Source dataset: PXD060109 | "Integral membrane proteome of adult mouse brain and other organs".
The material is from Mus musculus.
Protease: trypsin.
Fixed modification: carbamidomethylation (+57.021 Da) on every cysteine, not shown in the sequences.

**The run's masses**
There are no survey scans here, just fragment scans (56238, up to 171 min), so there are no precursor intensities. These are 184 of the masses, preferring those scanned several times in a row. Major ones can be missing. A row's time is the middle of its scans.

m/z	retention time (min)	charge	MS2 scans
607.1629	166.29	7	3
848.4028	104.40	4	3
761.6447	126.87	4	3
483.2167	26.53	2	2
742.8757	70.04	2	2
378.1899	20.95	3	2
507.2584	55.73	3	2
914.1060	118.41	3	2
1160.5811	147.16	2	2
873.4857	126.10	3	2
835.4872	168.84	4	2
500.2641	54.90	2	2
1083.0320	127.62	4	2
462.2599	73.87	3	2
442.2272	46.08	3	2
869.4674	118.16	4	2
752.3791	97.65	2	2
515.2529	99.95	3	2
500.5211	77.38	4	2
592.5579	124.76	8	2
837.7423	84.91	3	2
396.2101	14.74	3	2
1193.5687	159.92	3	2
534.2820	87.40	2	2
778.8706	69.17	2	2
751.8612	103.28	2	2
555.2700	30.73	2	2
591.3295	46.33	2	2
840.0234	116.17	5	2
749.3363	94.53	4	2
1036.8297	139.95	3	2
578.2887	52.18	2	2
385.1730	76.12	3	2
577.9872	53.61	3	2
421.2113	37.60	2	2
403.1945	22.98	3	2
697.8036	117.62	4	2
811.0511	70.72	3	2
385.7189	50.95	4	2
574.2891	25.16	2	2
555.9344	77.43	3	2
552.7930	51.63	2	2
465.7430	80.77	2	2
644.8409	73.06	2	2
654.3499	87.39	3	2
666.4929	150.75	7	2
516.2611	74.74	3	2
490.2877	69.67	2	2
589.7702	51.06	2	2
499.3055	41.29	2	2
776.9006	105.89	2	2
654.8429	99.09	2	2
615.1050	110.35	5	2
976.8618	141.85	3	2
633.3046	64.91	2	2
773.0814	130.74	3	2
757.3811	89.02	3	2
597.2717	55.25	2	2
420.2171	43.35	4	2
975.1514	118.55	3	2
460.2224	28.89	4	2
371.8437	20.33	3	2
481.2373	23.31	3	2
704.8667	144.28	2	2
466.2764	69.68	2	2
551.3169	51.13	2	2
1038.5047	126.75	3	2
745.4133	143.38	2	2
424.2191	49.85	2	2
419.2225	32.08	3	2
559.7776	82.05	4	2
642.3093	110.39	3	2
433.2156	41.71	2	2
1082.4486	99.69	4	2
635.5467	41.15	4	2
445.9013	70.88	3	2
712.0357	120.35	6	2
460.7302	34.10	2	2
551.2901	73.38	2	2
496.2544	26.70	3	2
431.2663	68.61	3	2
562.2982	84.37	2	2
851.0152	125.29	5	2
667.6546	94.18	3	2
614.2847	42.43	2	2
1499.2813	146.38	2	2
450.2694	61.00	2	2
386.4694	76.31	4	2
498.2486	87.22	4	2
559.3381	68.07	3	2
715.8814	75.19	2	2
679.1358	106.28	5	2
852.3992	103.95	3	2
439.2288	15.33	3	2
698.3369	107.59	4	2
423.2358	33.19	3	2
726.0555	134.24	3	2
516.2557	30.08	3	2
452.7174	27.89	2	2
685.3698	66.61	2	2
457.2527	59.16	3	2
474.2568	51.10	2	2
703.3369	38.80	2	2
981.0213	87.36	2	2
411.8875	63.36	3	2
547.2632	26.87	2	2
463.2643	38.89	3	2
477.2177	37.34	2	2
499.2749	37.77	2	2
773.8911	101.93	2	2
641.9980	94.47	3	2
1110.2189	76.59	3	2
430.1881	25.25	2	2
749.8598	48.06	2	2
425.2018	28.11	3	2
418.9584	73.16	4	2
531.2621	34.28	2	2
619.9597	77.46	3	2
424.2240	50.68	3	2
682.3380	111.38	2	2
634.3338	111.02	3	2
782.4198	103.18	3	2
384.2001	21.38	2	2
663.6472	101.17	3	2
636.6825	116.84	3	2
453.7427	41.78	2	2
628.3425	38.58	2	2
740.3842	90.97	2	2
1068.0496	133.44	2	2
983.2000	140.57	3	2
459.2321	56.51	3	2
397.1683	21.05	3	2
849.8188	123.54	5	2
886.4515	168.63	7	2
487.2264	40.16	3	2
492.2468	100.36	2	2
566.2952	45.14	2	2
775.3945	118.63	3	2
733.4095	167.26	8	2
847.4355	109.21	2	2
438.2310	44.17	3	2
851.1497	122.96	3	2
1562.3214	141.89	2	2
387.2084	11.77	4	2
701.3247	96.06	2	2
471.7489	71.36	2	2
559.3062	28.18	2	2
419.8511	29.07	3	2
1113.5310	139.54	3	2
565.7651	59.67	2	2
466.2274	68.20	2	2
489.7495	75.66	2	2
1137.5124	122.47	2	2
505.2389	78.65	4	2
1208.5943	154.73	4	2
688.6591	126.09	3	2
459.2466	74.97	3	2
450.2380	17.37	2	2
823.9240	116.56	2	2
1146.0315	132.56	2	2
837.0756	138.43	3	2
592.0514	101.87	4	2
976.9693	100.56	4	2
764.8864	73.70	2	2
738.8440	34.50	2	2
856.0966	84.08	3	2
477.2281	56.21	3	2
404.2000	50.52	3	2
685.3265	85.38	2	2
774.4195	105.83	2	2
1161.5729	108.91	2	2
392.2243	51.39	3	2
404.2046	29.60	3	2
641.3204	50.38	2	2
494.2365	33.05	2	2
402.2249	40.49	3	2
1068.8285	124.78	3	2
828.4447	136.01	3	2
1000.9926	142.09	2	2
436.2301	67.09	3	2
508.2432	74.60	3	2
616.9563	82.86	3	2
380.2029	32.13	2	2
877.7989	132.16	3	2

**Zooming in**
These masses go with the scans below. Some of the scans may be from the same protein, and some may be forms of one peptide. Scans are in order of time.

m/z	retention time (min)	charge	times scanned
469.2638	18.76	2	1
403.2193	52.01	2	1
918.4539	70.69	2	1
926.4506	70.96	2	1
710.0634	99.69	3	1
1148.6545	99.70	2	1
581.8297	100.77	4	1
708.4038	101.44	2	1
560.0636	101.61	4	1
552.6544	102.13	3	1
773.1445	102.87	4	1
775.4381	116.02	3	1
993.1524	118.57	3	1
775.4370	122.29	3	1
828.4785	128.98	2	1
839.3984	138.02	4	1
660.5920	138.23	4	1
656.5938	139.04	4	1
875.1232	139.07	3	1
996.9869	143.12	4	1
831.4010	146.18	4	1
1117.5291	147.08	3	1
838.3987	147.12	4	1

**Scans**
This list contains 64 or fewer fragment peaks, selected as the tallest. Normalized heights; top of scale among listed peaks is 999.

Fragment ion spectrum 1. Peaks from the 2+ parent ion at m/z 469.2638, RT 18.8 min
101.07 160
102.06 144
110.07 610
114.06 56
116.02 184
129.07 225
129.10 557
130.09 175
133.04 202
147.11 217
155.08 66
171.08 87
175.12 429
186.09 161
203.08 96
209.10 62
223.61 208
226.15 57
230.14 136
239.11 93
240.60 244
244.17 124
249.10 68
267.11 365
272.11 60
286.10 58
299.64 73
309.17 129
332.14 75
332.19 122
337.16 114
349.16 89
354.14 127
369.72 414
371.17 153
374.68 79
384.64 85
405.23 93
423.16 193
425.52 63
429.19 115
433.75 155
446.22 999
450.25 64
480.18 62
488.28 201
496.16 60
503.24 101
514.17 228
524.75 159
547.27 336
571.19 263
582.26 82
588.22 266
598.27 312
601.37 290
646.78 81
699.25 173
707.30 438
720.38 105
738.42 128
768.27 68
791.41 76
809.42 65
Peaks accounted for:
110.07 imm. H
129.10 y1-H2O
369.72 y7^2
601.37 y6
129.07 b2
147.11 y1
488.28 y5
130.09 y1-NH3
186.09 internal GGA
101.07 a2
433.75 y9^2
309.17 a4
738.42 y7
332.19 y4
337.16 b4
720.38 b8
405.23 y8^2
791.41 b9
450.25 b5
Candidate: AGAHLK[+27.9949]GGAK (90%)
Protein: Glyceraldehyde-3-phosphate dehydrogenase (Gapdh, P16858)

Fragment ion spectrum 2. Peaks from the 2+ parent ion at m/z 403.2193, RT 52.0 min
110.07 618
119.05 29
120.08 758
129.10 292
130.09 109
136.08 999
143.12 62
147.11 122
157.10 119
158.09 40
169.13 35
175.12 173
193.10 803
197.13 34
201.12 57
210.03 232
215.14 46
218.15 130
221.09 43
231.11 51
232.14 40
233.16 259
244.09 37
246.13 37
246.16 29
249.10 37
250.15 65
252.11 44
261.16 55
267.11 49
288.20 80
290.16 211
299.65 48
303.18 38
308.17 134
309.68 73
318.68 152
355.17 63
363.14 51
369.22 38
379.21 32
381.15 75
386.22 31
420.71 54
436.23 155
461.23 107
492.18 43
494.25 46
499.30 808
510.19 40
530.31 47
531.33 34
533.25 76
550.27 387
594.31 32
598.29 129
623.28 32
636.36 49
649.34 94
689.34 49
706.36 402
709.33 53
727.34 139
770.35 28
Peaks accounted for:
120.08 imm. F
706.36 y7
550.27 y5
129.10 a2
175.12 y1
436.23 y4
157.10 b2
649.34 y6
533.25 y5-NH3
689.34 y7-NH3
158.09 y1-NH3
232.14 y2
379.21 y3
Candidate: VGVNGFGR (99%)
Protein: Glyceraldehyde-3-phosphate dehydrogenase (Gapdh, P16858)

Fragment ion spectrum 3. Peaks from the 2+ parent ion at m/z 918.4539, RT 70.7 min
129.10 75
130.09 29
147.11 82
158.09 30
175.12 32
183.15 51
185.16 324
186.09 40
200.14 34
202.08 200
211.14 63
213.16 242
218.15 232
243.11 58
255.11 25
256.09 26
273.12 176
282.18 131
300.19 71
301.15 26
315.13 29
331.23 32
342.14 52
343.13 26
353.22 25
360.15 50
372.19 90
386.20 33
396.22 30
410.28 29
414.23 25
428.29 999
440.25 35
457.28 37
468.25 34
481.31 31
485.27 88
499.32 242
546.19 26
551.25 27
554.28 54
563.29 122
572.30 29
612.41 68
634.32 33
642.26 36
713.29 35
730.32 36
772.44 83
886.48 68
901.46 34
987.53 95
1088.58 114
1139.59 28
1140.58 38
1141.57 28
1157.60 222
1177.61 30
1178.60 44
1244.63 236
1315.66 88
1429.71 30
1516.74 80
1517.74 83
Peaks accounted for:
428.29 y4
185.16 a2
213.16 b2
218.15 y2
202.08 internal SN
273.12 internal SNA
282.18 b3-H2O
372.19 internal VSNA
485.27 b5
147.11 y1
129.10 y1-H2O
300.19 b3
211.14 internal PL
183.15 internal PL-CO
360.15 internal SNAS
186.09 internal NA
457.28 a5
200.14 y2-H2O
468.25 b5-NH3
331.23 y3
396.22 b4-H2O
158.09 internal NA-CO
410.28 y4-H2O
130.09 y1-NH3
572.30 b6
301.15 internal VSN
414.23 b4
255.11 internal SNA-H2O
Candidate: IVSNASCTTNCLSPLAK (99%)
Protein: a variant or close relative of Glyceraldehyde-3-phosphate dehydrogenase (Gapdh, P16858)

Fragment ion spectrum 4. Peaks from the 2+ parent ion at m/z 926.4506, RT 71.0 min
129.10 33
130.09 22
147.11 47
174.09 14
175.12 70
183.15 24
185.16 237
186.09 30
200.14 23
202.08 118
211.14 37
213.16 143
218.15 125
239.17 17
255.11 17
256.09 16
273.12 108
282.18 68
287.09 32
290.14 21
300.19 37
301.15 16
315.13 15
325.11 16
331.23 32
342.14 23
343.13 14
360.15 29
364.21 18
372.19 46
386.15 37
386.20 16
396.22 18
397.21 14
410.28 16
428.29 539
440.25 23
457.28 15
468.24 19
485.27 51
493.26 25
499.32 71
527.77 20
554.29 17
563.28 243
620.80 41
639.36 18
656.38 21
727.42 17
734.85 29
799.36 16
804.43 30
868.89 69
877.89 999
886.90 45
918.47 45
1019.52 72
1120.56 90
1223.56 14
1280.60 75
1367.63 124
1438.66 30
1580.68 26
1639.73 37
Peaks accounted for: -
Candidate: no peptide assigned

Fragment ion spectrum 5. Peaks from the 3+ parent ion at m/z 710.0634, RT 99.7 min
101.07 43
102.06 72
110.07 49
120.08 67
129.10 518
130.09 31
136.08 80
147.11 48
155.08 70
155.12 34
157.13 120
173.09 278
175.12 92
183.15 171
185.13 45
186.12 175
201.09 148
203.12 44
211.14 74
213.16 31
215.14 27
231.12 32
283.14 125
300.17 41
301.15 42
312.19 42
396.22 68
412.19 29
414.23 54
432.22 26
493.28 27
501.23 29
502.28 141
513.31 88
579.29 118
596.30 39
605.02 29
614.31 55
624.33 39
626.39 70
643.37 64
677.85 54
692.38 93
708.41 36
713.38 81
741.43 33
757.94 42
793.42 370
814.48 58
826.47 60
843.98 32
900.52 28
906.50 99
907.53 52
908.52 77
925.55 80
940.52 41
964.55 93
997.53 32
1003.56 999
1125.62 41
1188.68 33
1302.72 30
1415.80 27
Peaks accounted for:
1003.56 y8
793.42 y6
173.09 a2
186.12 internal GK
183.15 internal PI-CO
201.09 b2
502.28 y8^2
579.29 y4
906.50 y7
964.55 y17^2
692.38 y5
175.12 y1
713.38 b7
211.14 internal PI
102.06 imm. E
120.08 imm. F
643.37 y17^3
826.47 b8
814.48 y14^2
614.31 b6
414.23 internal N[+0.9840]GKL
101.07 imm. Q
312.19 internal PIT
301.15 internal N[+0.9840]GK
757.94 y13^2
300.17 internal NGK
1125.62 b11
940.52 b9
596.30 b6-H2O
708.41 y12^2
1188.68 y10
997.53 b10
213.16 internal LV
1302.72 y11
605.02 y16^3
501.23 b5
215.14 internal IT
1415.80 y12
493.28 y8-H2O^2
432.22 y3
Candidate: AEN[+0.9840]GKLVINGKPITIFQER (75%)
Protein: Glyceraldehyde-3-phosphate dehydrogenase (Gapdh, P16858), if the peptide is right

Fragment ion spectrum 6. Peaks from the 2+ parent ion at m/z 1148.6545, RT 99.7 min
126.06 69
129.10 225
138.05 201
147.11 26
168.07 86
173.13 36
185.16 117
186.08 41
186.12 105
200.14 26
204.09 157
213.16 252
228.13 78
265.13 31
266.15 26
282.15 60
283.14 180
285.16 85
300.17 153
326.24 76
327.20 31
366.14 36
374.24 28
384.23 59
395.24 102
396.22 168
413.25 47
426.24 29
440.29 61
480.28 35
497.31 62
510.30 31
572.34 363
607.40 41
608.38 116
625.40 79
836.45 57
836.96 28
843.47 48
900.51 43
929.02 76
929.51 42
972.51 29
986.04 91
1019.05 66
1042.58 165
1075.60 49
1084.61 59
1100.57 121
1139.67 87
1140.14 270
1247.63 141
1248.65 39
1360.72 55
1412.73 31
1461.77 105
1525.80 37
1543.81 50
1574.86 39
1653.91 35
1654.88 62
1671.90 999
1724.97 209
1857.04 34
Peaks accounted for:
1671.90 y14
572.34 y5
1140.14 prec-NH3^2
213.16 b2
129.10 y1-H2O
1724.97 b15
1042.58 y18^2
300.17 internal NGK
1247.63 y10
1100.57 y9
185.16 a2
608.38 b6-NH3
1461.77 y12
186.12 internal GK
986.04 y17^2
285.16 internal ING
625.40 b6
228.13 internal IN
929.02 y16^2
326.24 b3
1019.05 b18^2
497.31 b5
1654.88 y14-NH3
440.29 b4
384.23 internal VING
836.45 y14^2
1360.72 y11
1075.60 b19^2
843.47 y7
413.25 internal INGK
900.51 y15^2
607.40 b6-H2O
1574.86 y13
480.28 b5-NH3
1653.91 y14-H2O
1857.04 y16
327.20 internal VIN
426.24 internal PTNI
972.51 y8
374.24 y3
147.11 y1
200.14 internal IN-CO
Candidate: LVINGKPITIFQERDPTNIK (99%)
Protein: Glyceraldehyde-3-phosphate dehydrogenase (Gapdh, P16858)

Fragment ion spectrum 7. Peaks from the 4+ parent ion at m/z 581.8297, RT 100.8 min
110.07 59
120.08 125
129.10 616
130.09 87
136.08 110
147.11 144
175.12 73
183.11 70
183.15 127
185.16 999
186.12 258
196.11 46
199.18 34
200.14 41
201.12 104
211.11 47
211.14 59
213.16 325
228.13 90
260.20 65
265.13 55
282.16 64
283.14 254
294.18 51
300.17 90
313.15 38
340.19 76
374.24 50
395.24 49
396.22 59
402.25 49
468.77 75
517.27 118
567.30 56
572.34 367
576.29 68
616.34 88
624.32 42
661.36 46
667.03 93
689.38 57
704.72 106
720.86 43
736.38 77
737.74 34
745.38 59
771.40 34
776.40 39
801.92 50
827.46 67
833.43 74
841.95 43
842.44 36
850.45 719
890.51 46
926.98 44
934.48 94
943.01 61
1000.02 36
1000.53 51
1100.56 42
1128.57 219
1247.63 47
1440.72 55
Against scan 6, the neutral mass is about 28.00 Da heavier. Shared peaks include that scan's b2, y1, y3, y5, y9 and y10. Shifted by that mass, divided by the ion's charge: that scan's y14^2 to 850.45, y16^2 to 943.01, y17^2 to 1000.02.
Peaks accounted for:
185.16 a2
850.45 y14^2
129.10 y1-H2O
572.34 y5
213.16 b2
186.12 internal GK
147.11 y1
183.15 internal PI-CO
120.08 imm. F
704.72 y18^3
667.03 y17^3
228.13 internal IN
300.17 internal NGK
130.09 y1-NH3
736.38 y12-H2O^2
340.19 internal PIT[+27.9949]
260.20 y2
943.01 y16^2
745.38 y12^2
211.14 internal PI
567.30 y14^3
1000.53 y17^2 13C
374.24 y3
801.92 y13^2
1247.63 y10
841.95 y14-NH3^2
624.32 y10^2
1100.56 y9
200.14 internal IN-CO
313.15 internal PTN
1000.02 y17^2
737.74 y19^3
Candidate: LVINGKPIT[+27.9949]IFQERDPTNIK (85%)
Protein: Glyceraldehyde-3-phosphate dehydrogenase (Gapdh, P16858)

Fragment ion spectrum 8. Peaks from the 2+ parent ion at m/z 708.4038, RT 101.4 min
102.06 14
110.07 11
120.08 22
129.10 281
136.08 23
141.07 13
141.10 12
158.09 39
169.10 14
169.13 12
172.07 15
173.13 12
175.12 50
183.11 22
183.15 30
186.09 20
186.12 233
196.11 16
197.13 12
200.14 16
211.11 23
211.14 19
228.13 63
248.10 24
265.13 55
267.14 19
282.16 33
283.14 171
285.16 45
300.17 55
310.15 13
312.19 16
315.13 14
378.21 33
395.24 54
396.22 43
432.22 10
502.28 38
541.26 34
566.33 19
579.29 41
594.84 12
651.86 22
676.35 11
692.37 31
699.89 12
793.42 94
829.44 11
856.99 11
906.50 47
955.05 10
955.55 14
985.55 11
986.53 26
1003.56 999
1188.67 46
Peaks accounted for:
1003.56 y8
186.12 internal GK
793.42 y6
228.13 b2
300.17 internal NGK
395.24 b4-H2O
175.12 y1
906.50 y7
1188.67 y10
285.16 b3
396.22 b4-NH3
579.29 y4
158.09 y1-NH3
502.28 y8^2
692.37 y5
183.15 internal PI-CO
986.53 y8-NH3
211.11 b2-NH3
651.86 y11^2
120.08 imm. F
566.33 y9^2
211.14 internal PI
267.14 b3-H2O
200.14 a2
312.19 internal PIT
172.07 internal NG
102.06 imm. E
594.84 y10^2
699.89 prec-NH3^2
985.55 y8-H2O
432.22 y3
Candidate: INGKPITIFQER (99%)
Protein: Glyceraldehyde-3-phosphate dehydrogenase (Gapdh, P16858)

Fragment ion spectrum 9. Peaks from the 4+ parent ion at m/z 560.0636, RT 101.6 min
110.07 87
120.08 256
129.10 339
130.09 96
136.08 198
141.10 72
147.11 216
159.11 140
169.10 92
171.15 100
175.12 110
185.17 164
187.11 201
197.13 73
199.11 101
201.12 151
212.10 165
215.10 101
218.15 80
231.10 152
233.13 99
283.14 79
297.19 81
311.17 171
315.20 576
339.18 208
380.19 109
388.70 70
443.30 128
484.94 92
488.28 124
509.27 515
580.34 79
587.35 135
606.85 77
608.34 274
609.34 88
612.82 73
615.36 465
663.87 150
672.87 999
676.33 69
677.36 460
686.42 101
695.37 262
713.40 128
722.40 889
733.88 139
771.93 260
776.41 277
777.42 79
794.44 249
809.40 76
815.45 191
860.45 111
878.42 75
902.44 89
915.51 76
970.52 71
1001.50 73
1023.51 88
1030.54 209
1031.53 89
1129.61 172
Peaks accounted for:
315.20 y3
509.27 b5
677.36 b7-H2O
129.10 y1-H2O
608.34 b6
695.37 b7
771.93 y13^2
147.11 y1
815.45 y14^2
311.17 internal PNV
201.12 y2-NH3
443.30 y4
713.40 y19^3
130.09 y1-NH3
297.19 y3-H2O
218.15 y2
580.34 a6
197.13 b2
Candidate: VPTPNVSIVDLTCRLEKPAK (95%)
Protein: a variant or close relative of Glyceraldehyde-3-phosphate dehydrogenase (Gapdh, P16858)
Probable second peptide in the scan: LLHDCGLSVVVLEAR, 3+, precursor 560.98. Ions: y1 175.12, y4 488.28, y5 587.35, y6 686.42, b7 809.40

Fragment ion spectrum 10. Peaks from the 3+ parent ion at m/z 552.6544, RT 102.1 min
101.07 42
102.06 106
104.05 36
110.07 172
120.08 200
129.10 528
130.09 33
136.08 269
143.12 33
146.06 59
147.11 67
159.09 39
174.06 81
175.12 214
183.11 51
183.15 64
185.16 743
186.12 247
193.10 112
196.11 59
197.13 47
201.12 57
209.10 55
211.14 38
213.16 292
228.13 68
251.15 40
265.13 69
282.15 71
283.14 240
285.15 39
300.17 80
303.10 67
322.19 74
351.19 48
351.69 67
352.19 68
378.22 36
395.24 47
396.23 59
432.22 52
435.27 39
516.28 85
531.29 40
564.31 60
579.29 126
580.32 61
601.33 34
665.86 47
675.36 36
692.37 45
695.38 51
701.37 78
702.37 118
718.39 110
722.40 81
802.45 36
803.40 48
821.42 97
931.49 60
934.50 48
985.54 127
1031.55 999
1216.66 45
Compared with scan 7, the neutral mass is about 668.35 Da lighter. Shared peaks include that scan's b2. Shifted by that mass, divided by the ion's charge: that scan's y9 to 432.22 (y3 here), y10 to 579.29 (y4 here), y14^2 to 516.28 (y8^2 here), y17^2 to 665.86 (y11^2 here).
Peaks accounted for:
1031.55 y8
185.16 a2
213.16 b2
186.12 internal GK
175.12 y1
120.08 imm. F
579.29 y4
102.06 imm. E
821.42 y6
516.28 y8^2
722.40 y12^2
300.17 internal NGK
228.13 internal IN
183.15 internal PI-CO
580.32 y9^2
432.22 y3
934.50 y7
803.40 y6-H2O
665.86 y11^2
1216.66 y10
692.37 y5
101.07 imm. Q
285.15 internal ING
211.14 internal PI
Candidate: LVINGKPIT[+27.9949]IFQER (90%)
Protein: Glyceraldehyde-3-phosphate dehydrogenase (Gapdh, P16858)

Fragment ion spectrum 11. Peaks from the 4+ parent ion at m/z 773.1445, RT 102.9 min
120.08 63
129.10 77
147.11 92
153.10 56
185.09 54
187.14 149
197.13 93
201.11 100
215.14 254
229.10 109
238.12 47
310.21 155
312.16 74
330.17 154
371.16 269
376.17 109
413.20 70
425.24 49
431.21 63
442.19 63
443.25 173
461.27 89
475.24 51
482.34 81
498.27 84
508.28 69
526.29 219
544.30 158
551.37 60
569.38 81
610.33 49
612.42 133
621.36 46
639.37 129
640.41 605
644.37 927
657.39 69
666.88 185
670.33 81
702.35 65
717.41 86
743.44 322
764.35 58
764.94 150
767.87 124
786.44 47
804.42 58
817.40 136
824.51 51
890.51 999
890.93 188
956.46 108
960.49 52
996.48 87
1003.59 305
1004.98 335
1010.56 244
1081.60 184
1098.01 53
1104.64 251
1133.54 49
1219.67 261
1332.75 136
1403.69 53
Peaks accounted for:
640.41 b6
1004.98 y17^2
371.16 internal PSAD
1010.56 b10
890.93 y15^2
1081.60 b11
817.40 y14^2
612.42 a6
767.87 y13^2
376.17 internal PMF
956.46 y16^2
147.11 y1
461.27 y4
670.33 y17^3
569.38 b5
482.34 b4
129.10 y1-H2O
702.35 y12^2
120.08 b2-NH3^2
442.19 internal PSADA
551.37 b5-H2O
1403.69 y12
1098.01 y19^2
475.24 internal PMFV
Candidate: RVIISAPSADAPMFVMGVNHEKYDNSLK (99%)
Protein: Glyceraldehyde-3-phosphate dehydrogenase (Gapdh, P16858)
Probable second peptide in the scan: LTLDTIFVPNTGKK, 2+, precursor 773.95. Ions: b2 215.14, b4 443.25, b5 544.30, y6 644.37, b6 657.39, y7 743.44, y8 890.51, y9 1003.59, y10 1104.64, y11 1219.67, y12 1332.75

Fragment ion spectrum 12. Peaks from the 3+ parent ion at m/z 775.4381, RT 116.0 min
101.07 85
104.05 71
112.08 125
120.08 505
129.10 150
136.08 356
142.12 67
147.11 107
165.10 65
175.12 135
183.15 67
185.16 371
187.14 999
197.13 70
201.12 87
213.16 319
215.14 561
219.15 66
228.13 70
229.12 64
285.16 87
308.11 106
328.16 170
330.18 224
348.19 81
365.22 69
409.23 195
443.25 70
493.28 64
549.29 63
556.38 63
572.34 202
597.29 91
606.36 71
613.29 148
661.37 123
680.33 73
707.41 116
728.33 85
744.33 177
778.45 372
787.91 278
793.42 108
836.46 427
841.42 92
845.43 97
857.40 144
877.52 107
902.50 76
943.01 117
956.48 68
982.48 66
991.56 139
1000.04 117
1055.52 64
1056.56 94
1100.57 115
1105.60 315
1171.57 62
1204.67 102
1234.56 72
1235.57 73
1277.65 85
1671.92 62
Peaks accounted for:
120.08 imm. F
836.46 y14^2
185.16 a2
213.16 b2
572.34 y5
328.16 internal NGK[+27.9949]
129.10 y1-H2O
943.01 y16^2
1000.04 y17^2
1100.57 y9
147.11 y1
1056.56 y18^2
285.16 internal ING
101.07 imm. Q
1671.92 y14
Candidate: LVINGK[+27.9949]PITIFQERDPTNIK (40%)
Protein: Glyceraldehyde-3-phosphate dehydrogenase (Gapdh, P16858), if the peptide is right

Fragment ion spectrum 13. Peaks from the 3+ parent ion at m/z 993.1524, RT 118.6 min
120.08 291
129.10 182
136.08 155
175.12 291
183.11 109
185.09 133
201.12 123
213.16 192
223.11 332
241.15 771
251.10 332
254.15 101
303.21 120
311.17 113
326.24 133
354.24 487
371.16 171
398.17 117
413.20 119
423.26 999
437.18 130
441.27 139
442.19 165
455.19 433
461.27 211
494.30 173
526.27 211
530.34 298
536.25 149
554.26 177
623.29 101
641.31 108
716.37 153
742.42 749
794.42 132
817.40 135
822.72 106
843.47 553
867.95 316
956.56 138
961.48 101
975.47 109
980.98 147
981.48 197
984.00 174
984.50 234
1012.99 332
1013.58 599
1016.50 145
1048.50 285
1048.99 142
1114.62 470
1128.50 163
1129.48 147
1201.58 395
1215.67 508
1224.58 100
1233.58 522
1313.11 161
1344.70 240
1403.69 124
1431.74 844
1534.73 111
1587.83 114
Peaks accounted for:
423.26 b4-H2O
241.15 b2
1233.58 y22^2
354.24 b3
1201.58 b22^2
1012.99 y17^2
120.08 imm. F
1048.50 y18^2
461.27 y4
981.48 y17-CH4SO^2 13C
213.16 a2
129.10 y1-H2O
371.16 internal PSAD
442.19 internal PSADA
136.08 imm. Y
980.98 y17-CH4SO^2
1016.50 y18-CH4SO^2
441.27 b4
817.40 y14^2
326.24 a3
1403.69 y12
1534.73 y13
Candidate: [+27.9949]-VIISAPSADAPM[+15.9949]FVMGVNHEKYDNSLK (30%); or [+27.9949]-VIISAPSADAP[+15.9949]MFVMGVNHEKYDNSLK (5%)
The fragments leave the site open.
Protein: Glyceraldehyde-3-phosphate dehydrogenase (Gapdh, P16858), if the peptide is right

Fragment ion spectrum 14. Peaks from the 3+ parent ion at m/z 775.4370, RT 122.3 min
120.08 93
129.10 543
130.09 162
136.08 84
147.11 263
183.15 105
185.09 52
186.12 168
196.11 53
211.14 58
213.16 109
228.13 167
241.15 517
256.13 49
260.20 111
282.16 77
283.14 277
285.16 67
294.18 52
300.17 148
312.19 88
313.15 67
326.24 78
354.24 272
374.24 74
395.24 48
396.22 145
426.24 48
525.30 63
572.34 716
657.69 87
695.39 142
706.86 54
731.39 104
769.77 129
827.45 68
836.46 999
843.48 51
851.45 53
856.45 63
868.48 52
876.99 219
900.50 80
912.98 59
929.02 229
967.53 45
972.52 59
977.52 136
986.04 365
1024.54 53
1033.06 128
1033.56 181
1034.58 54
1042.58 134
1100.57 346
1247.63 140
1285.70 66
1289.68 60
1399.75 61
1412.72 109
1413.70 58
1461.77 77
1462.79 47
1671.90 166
The same neutral mass as scan 7, at another charge, but 22 min later. A modification may sit on another residue here, which would move the fragments between the two sites. The peaks in common include scan 7's y1, y2, y3, y5, y9 and y10.
Peaks accounted for:
836.46 y14^2
572.34 y5
129.10 y1-H2O
241.15 b2
986.04 y17^2
1100.57 y9
354.24 b3
147.11 y1
929.02 y16^2
876.99 b15^2
1033.56 b18^2 13C
186.12 internal GK
228.13 internal IN
1671.90 y14
130.09 y1-NH3
300.17 internal NGK
695.39 y18^3
1247.63 y10
977.52 y17-NH3^2
1042.58 y18^2
769.77 prec-NH3^3
1033.06 b18^2
260.20 y2
213.16 a2
183.15 internal PI-CO
731.39 y12^2
120.08 imm. F
312.19 internal PIT
657.69 y17^3
900.50 y15^2
326.24 a3
1461.77 y12
374.24 y3
827.45 y14-H2O^2
313.15 internal PTN
285.16 internal ING
525.30 b5
211.14 internal PI
1024.54 b18-NH3^2
294.18 internal PIT-H2O
843.48 y7
426.24 internal PTNI
Candidate: [+27.9949]-LVINGKPITIFQERDPTNIK (90%)
Protein: Glyceraldehyde-3-phosphate dehydrogenase (Gapdh, P16858)

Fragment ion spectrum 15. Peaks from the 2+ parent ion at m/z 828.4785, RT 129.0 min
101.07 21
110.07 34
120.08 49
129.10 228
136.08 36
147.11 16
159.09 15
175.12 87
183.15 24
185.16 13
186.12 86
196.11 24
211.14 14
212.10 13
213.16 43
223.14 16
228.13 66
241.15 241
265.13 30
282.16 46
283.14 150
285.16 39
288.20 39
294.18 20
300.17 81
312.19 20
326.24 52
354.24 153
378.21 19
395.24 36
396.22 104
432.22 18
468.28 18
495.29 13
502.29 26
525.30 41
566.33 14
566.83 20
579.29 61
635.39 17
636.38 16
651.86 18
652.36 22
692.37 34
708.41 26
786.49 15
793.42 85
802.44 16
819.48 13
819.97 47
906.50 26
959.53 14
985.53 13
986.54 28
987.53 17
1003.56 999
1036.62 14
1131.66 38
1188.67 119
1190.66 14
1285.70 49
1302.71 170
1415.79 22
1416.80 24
The same neutral mass as scan 10, in a different charge state, but 27 min later. A modification may sit on another residue here, which would move the fragments between the two sites. Recurring here: scan 10's y1, y3, y4 and y5.
Peaks accounted for:
1003.56 y8
241.15 b2
1302.71 y11
354.24 b3
1188.67 y10
175.12 y1
186.12 internal GK
793.42 y6
300.17 internal NGK
228.13 internal IN
579.29 y4
326.24 a3
120.08 imm. F
1285.70 y11-NH3
819.97 prec-NH3^2
213.16 a2
525.30 b5
285.16 internal ING
1131.66 y9
692.37 y5
986.54 y8-NH3
708.41 y12^2
502.29 y8^2
906.50 y7
1416.80 y12 13C
183.15 internal PI-CO
1415.79 y12
652.36 y11^2 13C
101.07 imm. Q
294.18 internal PIT-H2O
312.19 internal PIT
468.28 b4
651.86 y11^2
432.22 y3
635.39 b6-H2O
223.14 b2-H2O
211.14 internal PI
566.33 y9^2
819.48 prec-H2O^2
Candidate: [+27.9949]-LVINGKPITIFQER (90%)
Protein: Glyceraldehyde-3-phosphate dehydrogenase (Gapdh, P16858)

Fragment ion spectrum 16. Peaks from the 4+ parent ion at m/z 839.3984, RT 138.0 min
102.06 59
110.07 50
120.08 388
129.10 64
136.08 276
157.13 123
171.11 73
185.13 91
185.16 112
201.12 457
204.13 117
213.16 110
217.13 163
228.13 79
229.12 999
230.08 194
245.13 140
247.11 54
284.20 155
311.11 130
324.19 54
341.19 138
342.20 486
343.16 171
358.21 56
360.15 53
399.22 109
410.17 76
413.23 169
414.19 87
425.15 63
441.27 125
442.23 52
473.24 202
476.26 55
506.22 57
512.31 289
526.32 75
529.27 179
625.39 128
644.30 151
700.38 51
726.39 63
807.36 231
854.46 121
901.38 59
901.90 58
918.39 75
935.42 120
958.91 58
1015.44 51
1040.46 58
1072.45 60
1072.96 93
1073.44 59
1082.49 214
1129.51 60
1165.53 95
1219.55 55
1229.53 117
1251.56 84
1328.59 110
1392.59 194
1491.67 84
Peaks accounted for:
229.12 b2
342.20 b3
201.12 a2
120.08 imm. F
512.31 b5
136.08 imm. Y
807.36 y7
1082.49 y9
473.24 internal DPFI
230.08 internal ND
1392.59 y11
529.27 y5
343.16 internal IND
217.13 internal PF-CO
284.20 internal IVA
644.30 y6
245.13 internal PF
341.19 y3
311.11 internal YM[+15.9949]
625.39 b6
441.27 b4
157.13 internal AI-CO
854.46 b8
935.42 y8
1229.53 y10
204.13 y2
185.16 internal IV-CO
213.16 internal IV
1328.59 y11-CH4SO
1165.53 y10-CH4SO
1072.96 y17^2 13C
185.13 internal AI
1491.67 y12
228.13 internal IN
410.17 internal YM[+15.9949]V
918.39 y8-NH3
171.11 internal VA
129.10 y1-H2O
425.15 internal NYM[+15.9949]
1072.45 y17^2
901.38 y14^2
102.06 imm. E
1040.46 y17-CH4SO^2
506.22 internal DLNY
358.21 internal PFI
324.19 b3-H2O
247.11 internal M[+15.9949]V
360.15 internal DPF
442.23 y4
110.07 imm. H
Candidate: VEIVAINDPFIDLNYM[+15.9949]VYM[+15.9949]FQYDSTHGK (99%)
Protein: Glyceraldehyde-3-phosphate dehydrogenase (Gapdh, P16858)

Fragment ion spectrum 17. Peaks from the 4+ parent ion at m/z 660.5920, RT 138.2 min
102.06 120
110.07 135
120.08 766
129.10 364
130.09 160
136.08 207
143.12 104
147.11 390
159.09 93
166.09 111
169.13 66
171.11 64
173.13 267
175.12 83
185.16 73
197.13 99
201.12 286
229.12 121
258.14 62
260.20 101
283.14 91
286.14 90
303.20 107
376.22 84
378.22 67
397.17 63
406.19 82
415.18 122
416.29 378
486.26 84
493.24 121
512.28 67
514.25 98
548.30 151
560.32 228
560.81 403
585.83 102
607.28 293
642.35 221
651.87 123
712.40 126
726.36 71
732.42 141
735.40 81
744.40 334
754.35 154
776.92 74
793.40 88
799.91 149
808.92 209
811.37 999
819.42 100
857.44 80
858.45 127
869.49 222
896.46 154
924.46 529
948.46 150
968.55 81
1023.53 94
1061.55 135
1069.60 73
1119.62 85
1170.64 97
Peaks accounted for:
811.37 b7
120.08 imm. F
924.46 b8
147.11 y1
129.10 y1-H2O
744.40 y14^2
607.28 b5
201.12 internal TV
173.13 internal TV-CO
869.49 y8
808.92 y15^2
130.09 y1-NH3
896.46 a8
754.35 b6
548.30 y5
799.91 y15-H2O^2
732.42 y7
110.07 imm. H
858.45 y16^2
712.40 y14-CH4SO^2
229.12 internal VE
493.24 b4
102.06 imm. E
143.12 internal GI-CO
585.83 y11^2
1170.64 y11
1023.53 b9
286.14 internal VEG
376.22 y3
406.19 b7^2
735.40 y14-H2O^2
968.55 y9
776.92 y15-CH4SO^2
1069.60 y10
726.36 b13-H2O^2
378.22 b3
171.11 internal GI
258.14 y2-NH3
Candidate: [+27.9949]-VIHDNFGIVEGLM[+15.9949]TTVHAITATQK (85%)
Protein: Glyceraldehyde-3-phosphate dehydrogenase (Gapdh, P16858)

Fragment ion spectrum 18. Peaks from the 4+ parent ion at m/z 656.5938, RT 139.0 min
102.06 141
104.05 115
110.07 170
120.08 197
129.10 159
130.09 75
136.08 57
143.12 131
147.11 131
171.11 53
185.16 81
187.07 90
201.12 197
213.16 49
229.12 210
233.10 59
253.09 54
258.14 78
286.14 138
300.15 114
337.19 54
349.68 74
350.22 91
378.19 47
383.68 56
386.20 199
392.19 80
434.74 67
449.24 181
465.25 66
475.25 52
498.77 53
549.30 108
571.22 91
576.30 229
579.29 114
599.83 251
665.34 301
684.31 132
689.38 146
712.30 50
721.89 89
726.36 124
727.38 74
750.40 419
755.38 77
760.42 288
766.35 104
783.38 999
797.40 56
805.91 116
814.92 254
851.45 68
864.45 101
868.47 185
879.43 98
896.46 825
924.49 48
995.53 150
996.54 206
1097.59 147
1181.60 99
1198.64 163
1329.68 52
Peaks accounted for:
783.38 b7
896.46 b8
750.40 y14^2
665.34 y12^2
760.42 y7
814.92 y15^2
599.83 y11^2
576.30 y5
229.12 internal VE
996.54 y9
386.20 y3-H2O
120.08 imm. F
201.12 internal TV
868.47 a8
449.24 y8^2
110.07 imm. H
1198.64 y11
129.10 y1-H2O
995.53 b9
1097.59 y10
689.38 y6
102.06 imm. E
286.14 internal VEG
147.11 y1
143.12 internal GI-CO
726.36 b6
104.05 imm. M
300.15 internal EGL
579.29 b5
549.30 y10^2
766.35 b7-NH3
864.45 y16^2
1181.60 b11
879.43 b8-NH3
350.22 b3
187.07 internal EG
721.89 y13^2
185.16 a2
392.19 b7^2
258.14 y2-NH3
755.38 a7
130.09 y1-NH3
465.25 b4
233.10 internal MT
383.68 b7-NH3^2
253.09 internal HD
171.11 internal GI
498.77 y9^2
475.25 y4
1329.68 y12
213.16 b2
Candidate: VIHDNFGIVEGLMTTVHAITAT[+27.9949]QK (85%)
Protein: Glyceraldehyde-3-phosphate dehydrogenase (Gapdh, P16858)

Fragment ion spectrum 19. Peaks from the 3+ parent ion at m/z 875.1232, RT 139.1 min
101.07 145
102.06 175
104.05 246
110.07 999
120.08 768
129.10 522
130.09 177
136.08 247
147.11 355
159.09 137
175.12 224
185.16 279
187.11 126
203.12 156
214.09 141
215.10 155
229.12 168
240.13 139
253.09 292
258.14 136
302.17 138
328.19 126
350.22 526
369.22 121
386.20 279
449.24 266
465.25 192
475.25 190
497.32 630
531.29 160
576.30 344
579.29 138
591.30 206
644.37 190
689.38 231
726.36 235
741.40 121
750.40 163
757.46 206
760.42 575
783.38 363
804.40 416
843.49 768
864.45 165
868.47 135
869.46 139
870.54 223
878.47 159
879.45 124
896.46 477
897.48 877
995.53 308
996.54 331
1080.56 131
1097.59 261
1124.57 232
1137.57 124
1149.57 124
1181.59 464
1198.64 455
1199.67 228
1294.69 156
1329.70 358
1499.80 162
The same neutral mass as scan 18, in a different charge state and at about the same time. Recurring here: scan 18's y7, y8^2, y9, y10, y11, y12, y14^2 and y16^2.
Peaks accounted for:
110.07 imm. H
897.48 y8
120.08 imm. F
760.42 y7
350.22 b3
129.10 y1-H2O
896.46 b8
1181.59 b11
1198.64 y11
804.40 y22^3
783.38 b7
1329.70 y12
147.11 y1
576.30 y5
996.54 y9
995.53 b9
253.09 internal HD
386.20 y3-H2O
185.16 a2
449.24 y8^2
1097.59 y10
104.05 imm. M
726.36 b6
1124.57 b10
689.38 y6
591.30 b11^2
465.25 b4
475.25 y4
130.09 y1-NH3
102.06 imm. E
229.12 internal VE
864.45 y16^2
750.40 y14^2
1499.80 y14
1294.69 b12
101.07 imm. Q
869.46 a8 13C
579.29 b5
258.14 y2-NH3
868.47 a8
1080.56 y10-NH3
1137.57 y21^2
Candidate: VIHDNFGIVEGLMTTVHAITAT[+27.9949]QK (85%)
Protein: Glyceraldehyde-3-phosphate dehydrogenase (Gapdh, P16858)

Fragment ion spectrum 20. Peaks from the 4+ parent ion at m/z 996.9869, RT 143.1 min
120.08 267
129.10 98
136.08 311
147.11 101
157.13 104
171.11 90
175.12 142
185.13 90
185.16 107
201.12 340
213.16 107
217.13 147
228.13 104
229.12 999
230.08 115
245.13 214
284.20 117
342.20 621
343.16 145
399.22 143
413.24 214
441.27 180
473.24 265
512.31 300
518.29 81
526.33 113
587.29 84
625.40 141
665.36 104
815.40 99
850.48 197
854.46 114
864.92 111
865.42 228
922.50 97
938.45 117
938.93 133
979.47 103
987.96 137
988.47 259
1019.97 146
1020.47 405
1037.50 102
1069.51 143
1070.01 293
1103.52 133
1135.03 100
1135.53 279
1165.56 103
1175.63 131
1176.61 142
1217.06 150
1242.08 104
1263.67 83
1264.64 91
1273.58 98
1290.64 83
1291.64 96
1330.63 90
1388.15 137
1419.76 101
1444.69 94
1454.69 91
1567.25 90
Against scan 16, this peptide measures about 630.35 Da heavier. Shared peaks include that scan's b2, b3, b4, b5, b6 and b8.
Peaks accounted for:
229.12 b2
342.20 b3
201.12 a2
136.08 imm. Y
512.31 b5
1070.01 y18^2 13C
120.08 imm. F
473.24 internal DPFI
865.42 y15^2 13C
245.13 internal PF
850.48 y8
441.27 b4
217.13 internal PF-CO
1019.97 y17^2
343.16 internal IND
1069.51 y18^2
625.40 b6
1175.63 y11
938.45 y16^2
284.20 internal IVA
230.08 internal ND
854.46 b8
864.92 y15^2
185.16 internal IV-CO
213.16 internal IV
228.13 internal IN
665.36 y6
157.13 internal AI-CO
1037.50 y18-CH4SO^2
147.11 y1
1135.03 y19^2
129.10 y1-H2O
1273.58 y21^2
1291.64 y12 13C
171.11 internal VA
185.13 internal AI
1290.64 y12
518.29 y5
Candidate: VEIVAINDPFIDLNYMVYM[+15.9949]FQYDSTHGKFNGTVK (99%)
Protein: Glyceraldehyde-3-phosphate dehydrogenase (Gapdh, P16858)

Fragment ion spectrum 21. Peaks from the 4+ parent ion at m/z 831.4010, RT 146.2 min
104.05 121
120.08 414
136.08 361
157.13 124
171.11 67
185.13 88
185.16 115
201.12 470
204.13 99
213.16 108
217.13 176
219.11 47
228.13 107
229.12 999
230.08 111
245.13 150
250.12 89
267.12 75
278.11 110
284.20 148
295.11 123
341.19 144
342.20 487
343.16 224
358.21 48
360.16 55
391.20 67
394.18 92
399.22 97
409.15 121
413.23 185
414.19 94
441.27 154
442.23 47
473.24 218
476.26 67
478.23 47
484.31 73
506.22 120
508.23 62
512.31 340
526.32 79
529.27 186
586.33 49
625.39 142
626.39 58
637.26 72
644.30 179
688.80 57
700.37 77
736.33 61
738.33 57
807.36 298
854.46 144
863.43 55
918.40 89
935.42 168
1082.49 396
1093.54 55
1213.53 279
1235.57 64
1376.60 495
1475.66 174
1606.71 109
Against scan 16, the neutral mass is about 31.99 Da lighter. Recurring here: that scan's b8, y2, y3, y5, y6, y7, y8 and y9.
Peaks accounted for:
229.12 b2
1376.60 y11
342.20 b3
201.12 a2
120.08 imm. F
1082.49 y9
136.08 imm. Y
512.31 b5
807.36 y7
1213.53 y10
343.16 internal IND
473.24 internal DPFI
529.27 y5
644.30 y6
217.13 internal PF-CO
1475.66 y12
935.42 y8
441.27 b4
245.13 internal PF
284.20 internal IVA
341.19 y3
854.46 b8
625.39 b6
157.13 internal AI-CO
295.11 internal YM
104.05 imm. M
409.15 internal NYM
506.22 internal DLNY
185.16 internal IV-CO
230.08 internal ND
278.11 internal NY
1606.71 y13
213.16 internal IV
228.13 internal IN
204.13 y2
394.18 internal YMV
918.40 y8-NH3
250.12 internal NY-CO
185.13 internal AI
700.37 internal PFIDLN
267.12 internal YM-CO
484.31 a5
391.20 internal LNY
171.11 internal VA
688.80 y11^2
738.33 y12^2
360.16 internal DPF
586.33 internal PFIDL
358.21 internal PFI
Candidate: VEIVAINDPFIDLNYMVYMFQYDSTHGK (99%)
Protein: Glyceraldehyde-3-phosphate dehydrogenase (Gapdh, P16858)

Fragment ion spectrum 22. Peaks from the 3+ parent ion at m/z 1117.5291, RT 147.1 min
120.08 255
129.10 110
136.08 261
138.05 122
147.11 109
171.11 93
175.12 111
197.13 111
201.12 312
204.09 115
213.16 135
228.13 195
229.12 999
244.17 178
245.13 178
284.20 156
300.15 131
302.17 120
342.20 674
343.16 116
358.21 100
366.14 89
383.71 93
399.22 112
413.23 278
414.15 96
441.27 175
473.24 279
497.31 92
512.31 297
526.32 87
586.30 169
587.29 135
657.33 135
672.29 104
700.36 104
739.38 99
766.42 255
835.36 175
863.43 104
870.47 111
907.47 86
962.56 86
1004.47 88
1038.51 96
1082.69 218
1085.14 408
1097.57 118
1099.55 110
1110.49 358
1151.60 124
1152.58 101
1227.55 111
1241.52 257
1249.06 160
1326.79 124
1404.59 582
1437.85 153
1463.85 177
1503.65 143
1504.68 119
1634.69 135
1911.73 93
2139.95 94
Against scan 21, the neutral mass is about 27.99 Da heavier. The peaks in common include that scan's b2, b3, b4 and b5. Shifted by that mass: scan 21's y6 to 672.29, y7 to 835.36, y9 to 1110.49, y10 to 1241.52, y11 to 1404.59.
Peaks accounted for:
229.12 b2
342.20 b3
1404.59 y11
1110.49 y9
201.12 a2
512.31 b5
473.24 internal DPFI
136.08 imm. Y
1241.52 y10
120.08 imm. F
228.13 internal IN
245.13 internal PF
441.27 b4
835.36 y7
1249.06 y20^2
284.20 internal IVA
1503.65 y12
213.16 internal IV
1634.69 y13
343.16 internal IND
129.10 y1-H2O
147.11 y1
672.29 y6
358.21 internal PFI
171.11 internal VA
Candidate: VEIVAINDPFIDLNYMVYMFQYDS[+27.9949]THGK (55%); or VEIVAINDPFIDLNYMVYMFQYDST[+27.9949]HGK (30%)
The fragments leave the site open.
Protein: Glyceraldehyde-3-phosphate dehydrogenase (Gapdh, P16858)

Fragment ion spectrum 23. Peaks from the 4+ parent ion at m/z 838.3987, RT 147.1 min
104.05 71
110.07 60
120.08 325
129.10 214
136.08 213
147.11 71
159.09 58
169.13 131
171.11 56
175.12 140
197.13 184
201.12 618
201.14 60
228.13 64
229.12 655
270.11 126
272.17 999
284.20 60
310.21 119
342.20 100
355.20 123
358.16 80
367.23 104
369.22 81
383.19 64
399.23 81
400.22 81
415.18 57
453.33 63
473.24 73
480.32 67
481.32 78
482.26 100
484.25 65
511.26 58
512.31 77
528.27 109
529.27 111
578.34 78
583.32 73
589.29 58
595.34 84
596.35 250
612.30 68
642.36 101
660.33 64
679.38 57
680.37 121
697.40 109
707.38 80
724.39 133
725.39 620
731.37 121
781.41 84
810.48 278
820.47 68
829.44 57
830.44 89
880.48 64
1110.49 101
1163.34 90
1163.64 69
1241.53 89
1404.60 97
Peaks accounted for: -
Candidate: no confident match

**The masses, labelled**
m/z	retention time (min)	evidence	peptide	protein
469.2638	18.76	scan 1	AGAHLK[+27.9949]GGAK	Gapdh
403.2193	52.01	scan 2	VGVNGFGR	Gapdh
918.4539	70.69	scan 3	IVSNASCTTNCLSPLAK	a variant or close relative of Gapdh
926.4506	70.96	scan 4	unassigned	-
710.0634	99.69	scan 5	AEN[+0.9840]GKLVINGKPITIFQER (uncertain)	Gapdh, if the peptide is right
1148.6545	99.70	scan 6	LVINGKPITIFQERDPTNIK	Gapdh
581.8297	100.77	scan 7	LVINGKPIT[+27.9949]IFQERDPTNIK	Gapdh
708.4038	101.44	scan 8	INGKPITIFQER	Gapdh
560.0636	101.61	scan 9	VPTPNVSIVDLTCRLEKPAK	a variant or close relative of Gapdh
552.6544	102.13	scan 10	LVINGKPIT[+27.9949]IFQER	Gapdh
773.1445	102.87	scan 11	RVIISAPSADAPMFVMGVNHEKYDNSLK	Gapdh
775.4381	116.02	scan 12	LVINGK[+27.9949]PITIFQERDPTNIK (only a guess)	Gapdh, if the peptide is right
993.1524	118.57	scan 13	[+27.9949]-VIISAPSADAPM[+15.9949]FVMGVNHEKYDNSLK (only a guess)	Gapdh, if the peptide is right
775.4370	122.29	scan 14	[+27.9949]-LVINGKPITIFQERDPTNIK	Gapdh
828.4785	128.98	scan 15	[+27.9949]-LVINGKPITIFQER	Gapdh
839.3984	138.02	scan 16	VEIVAINDPFIDLNYM[+15.9949]VYM[+15.9949]FQYDSTHGK	Gapdh
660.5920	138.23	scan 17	[+27.9949]-VIHDNFGIVEGLM[+15.9949]TTVHAITATQK	Gapdh
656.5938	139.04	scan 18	VIHDNFGIVEGLMTTVHAITAT[+27.9949]QK	Gapdh
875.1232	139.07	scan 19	VIHDNFGIVEGLMTTVHAITAT[+27.9949]QK	Gapdh
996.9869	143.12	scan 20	VEIVAINDPFIDLNYMVYM[+15.9949]FQYDSTHGKFNGTVK	Gapdh
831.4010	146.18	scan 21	VEIVAINDPFIDLNYMVYMFQYDSTHGK	Gapdh
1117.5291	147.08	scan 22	VEIVAINDPFIDLNYMVYMFQYDS[+27.9949]THGK (site uncertain)	Gapdh
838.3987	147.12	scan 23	unassigned	-

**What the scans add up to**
- Scans 1, 2, 3, 6, 7, 8, 9, 10, 11, 14, 15, 16, 17, 18, 19, 20, 21 and 22: 11 peptides of Glyceraldehyde-3-phosphate dehydrogenase (Gapdh, P16858) or of its close relatives. Scans 5, 12 and 13 may belong here too.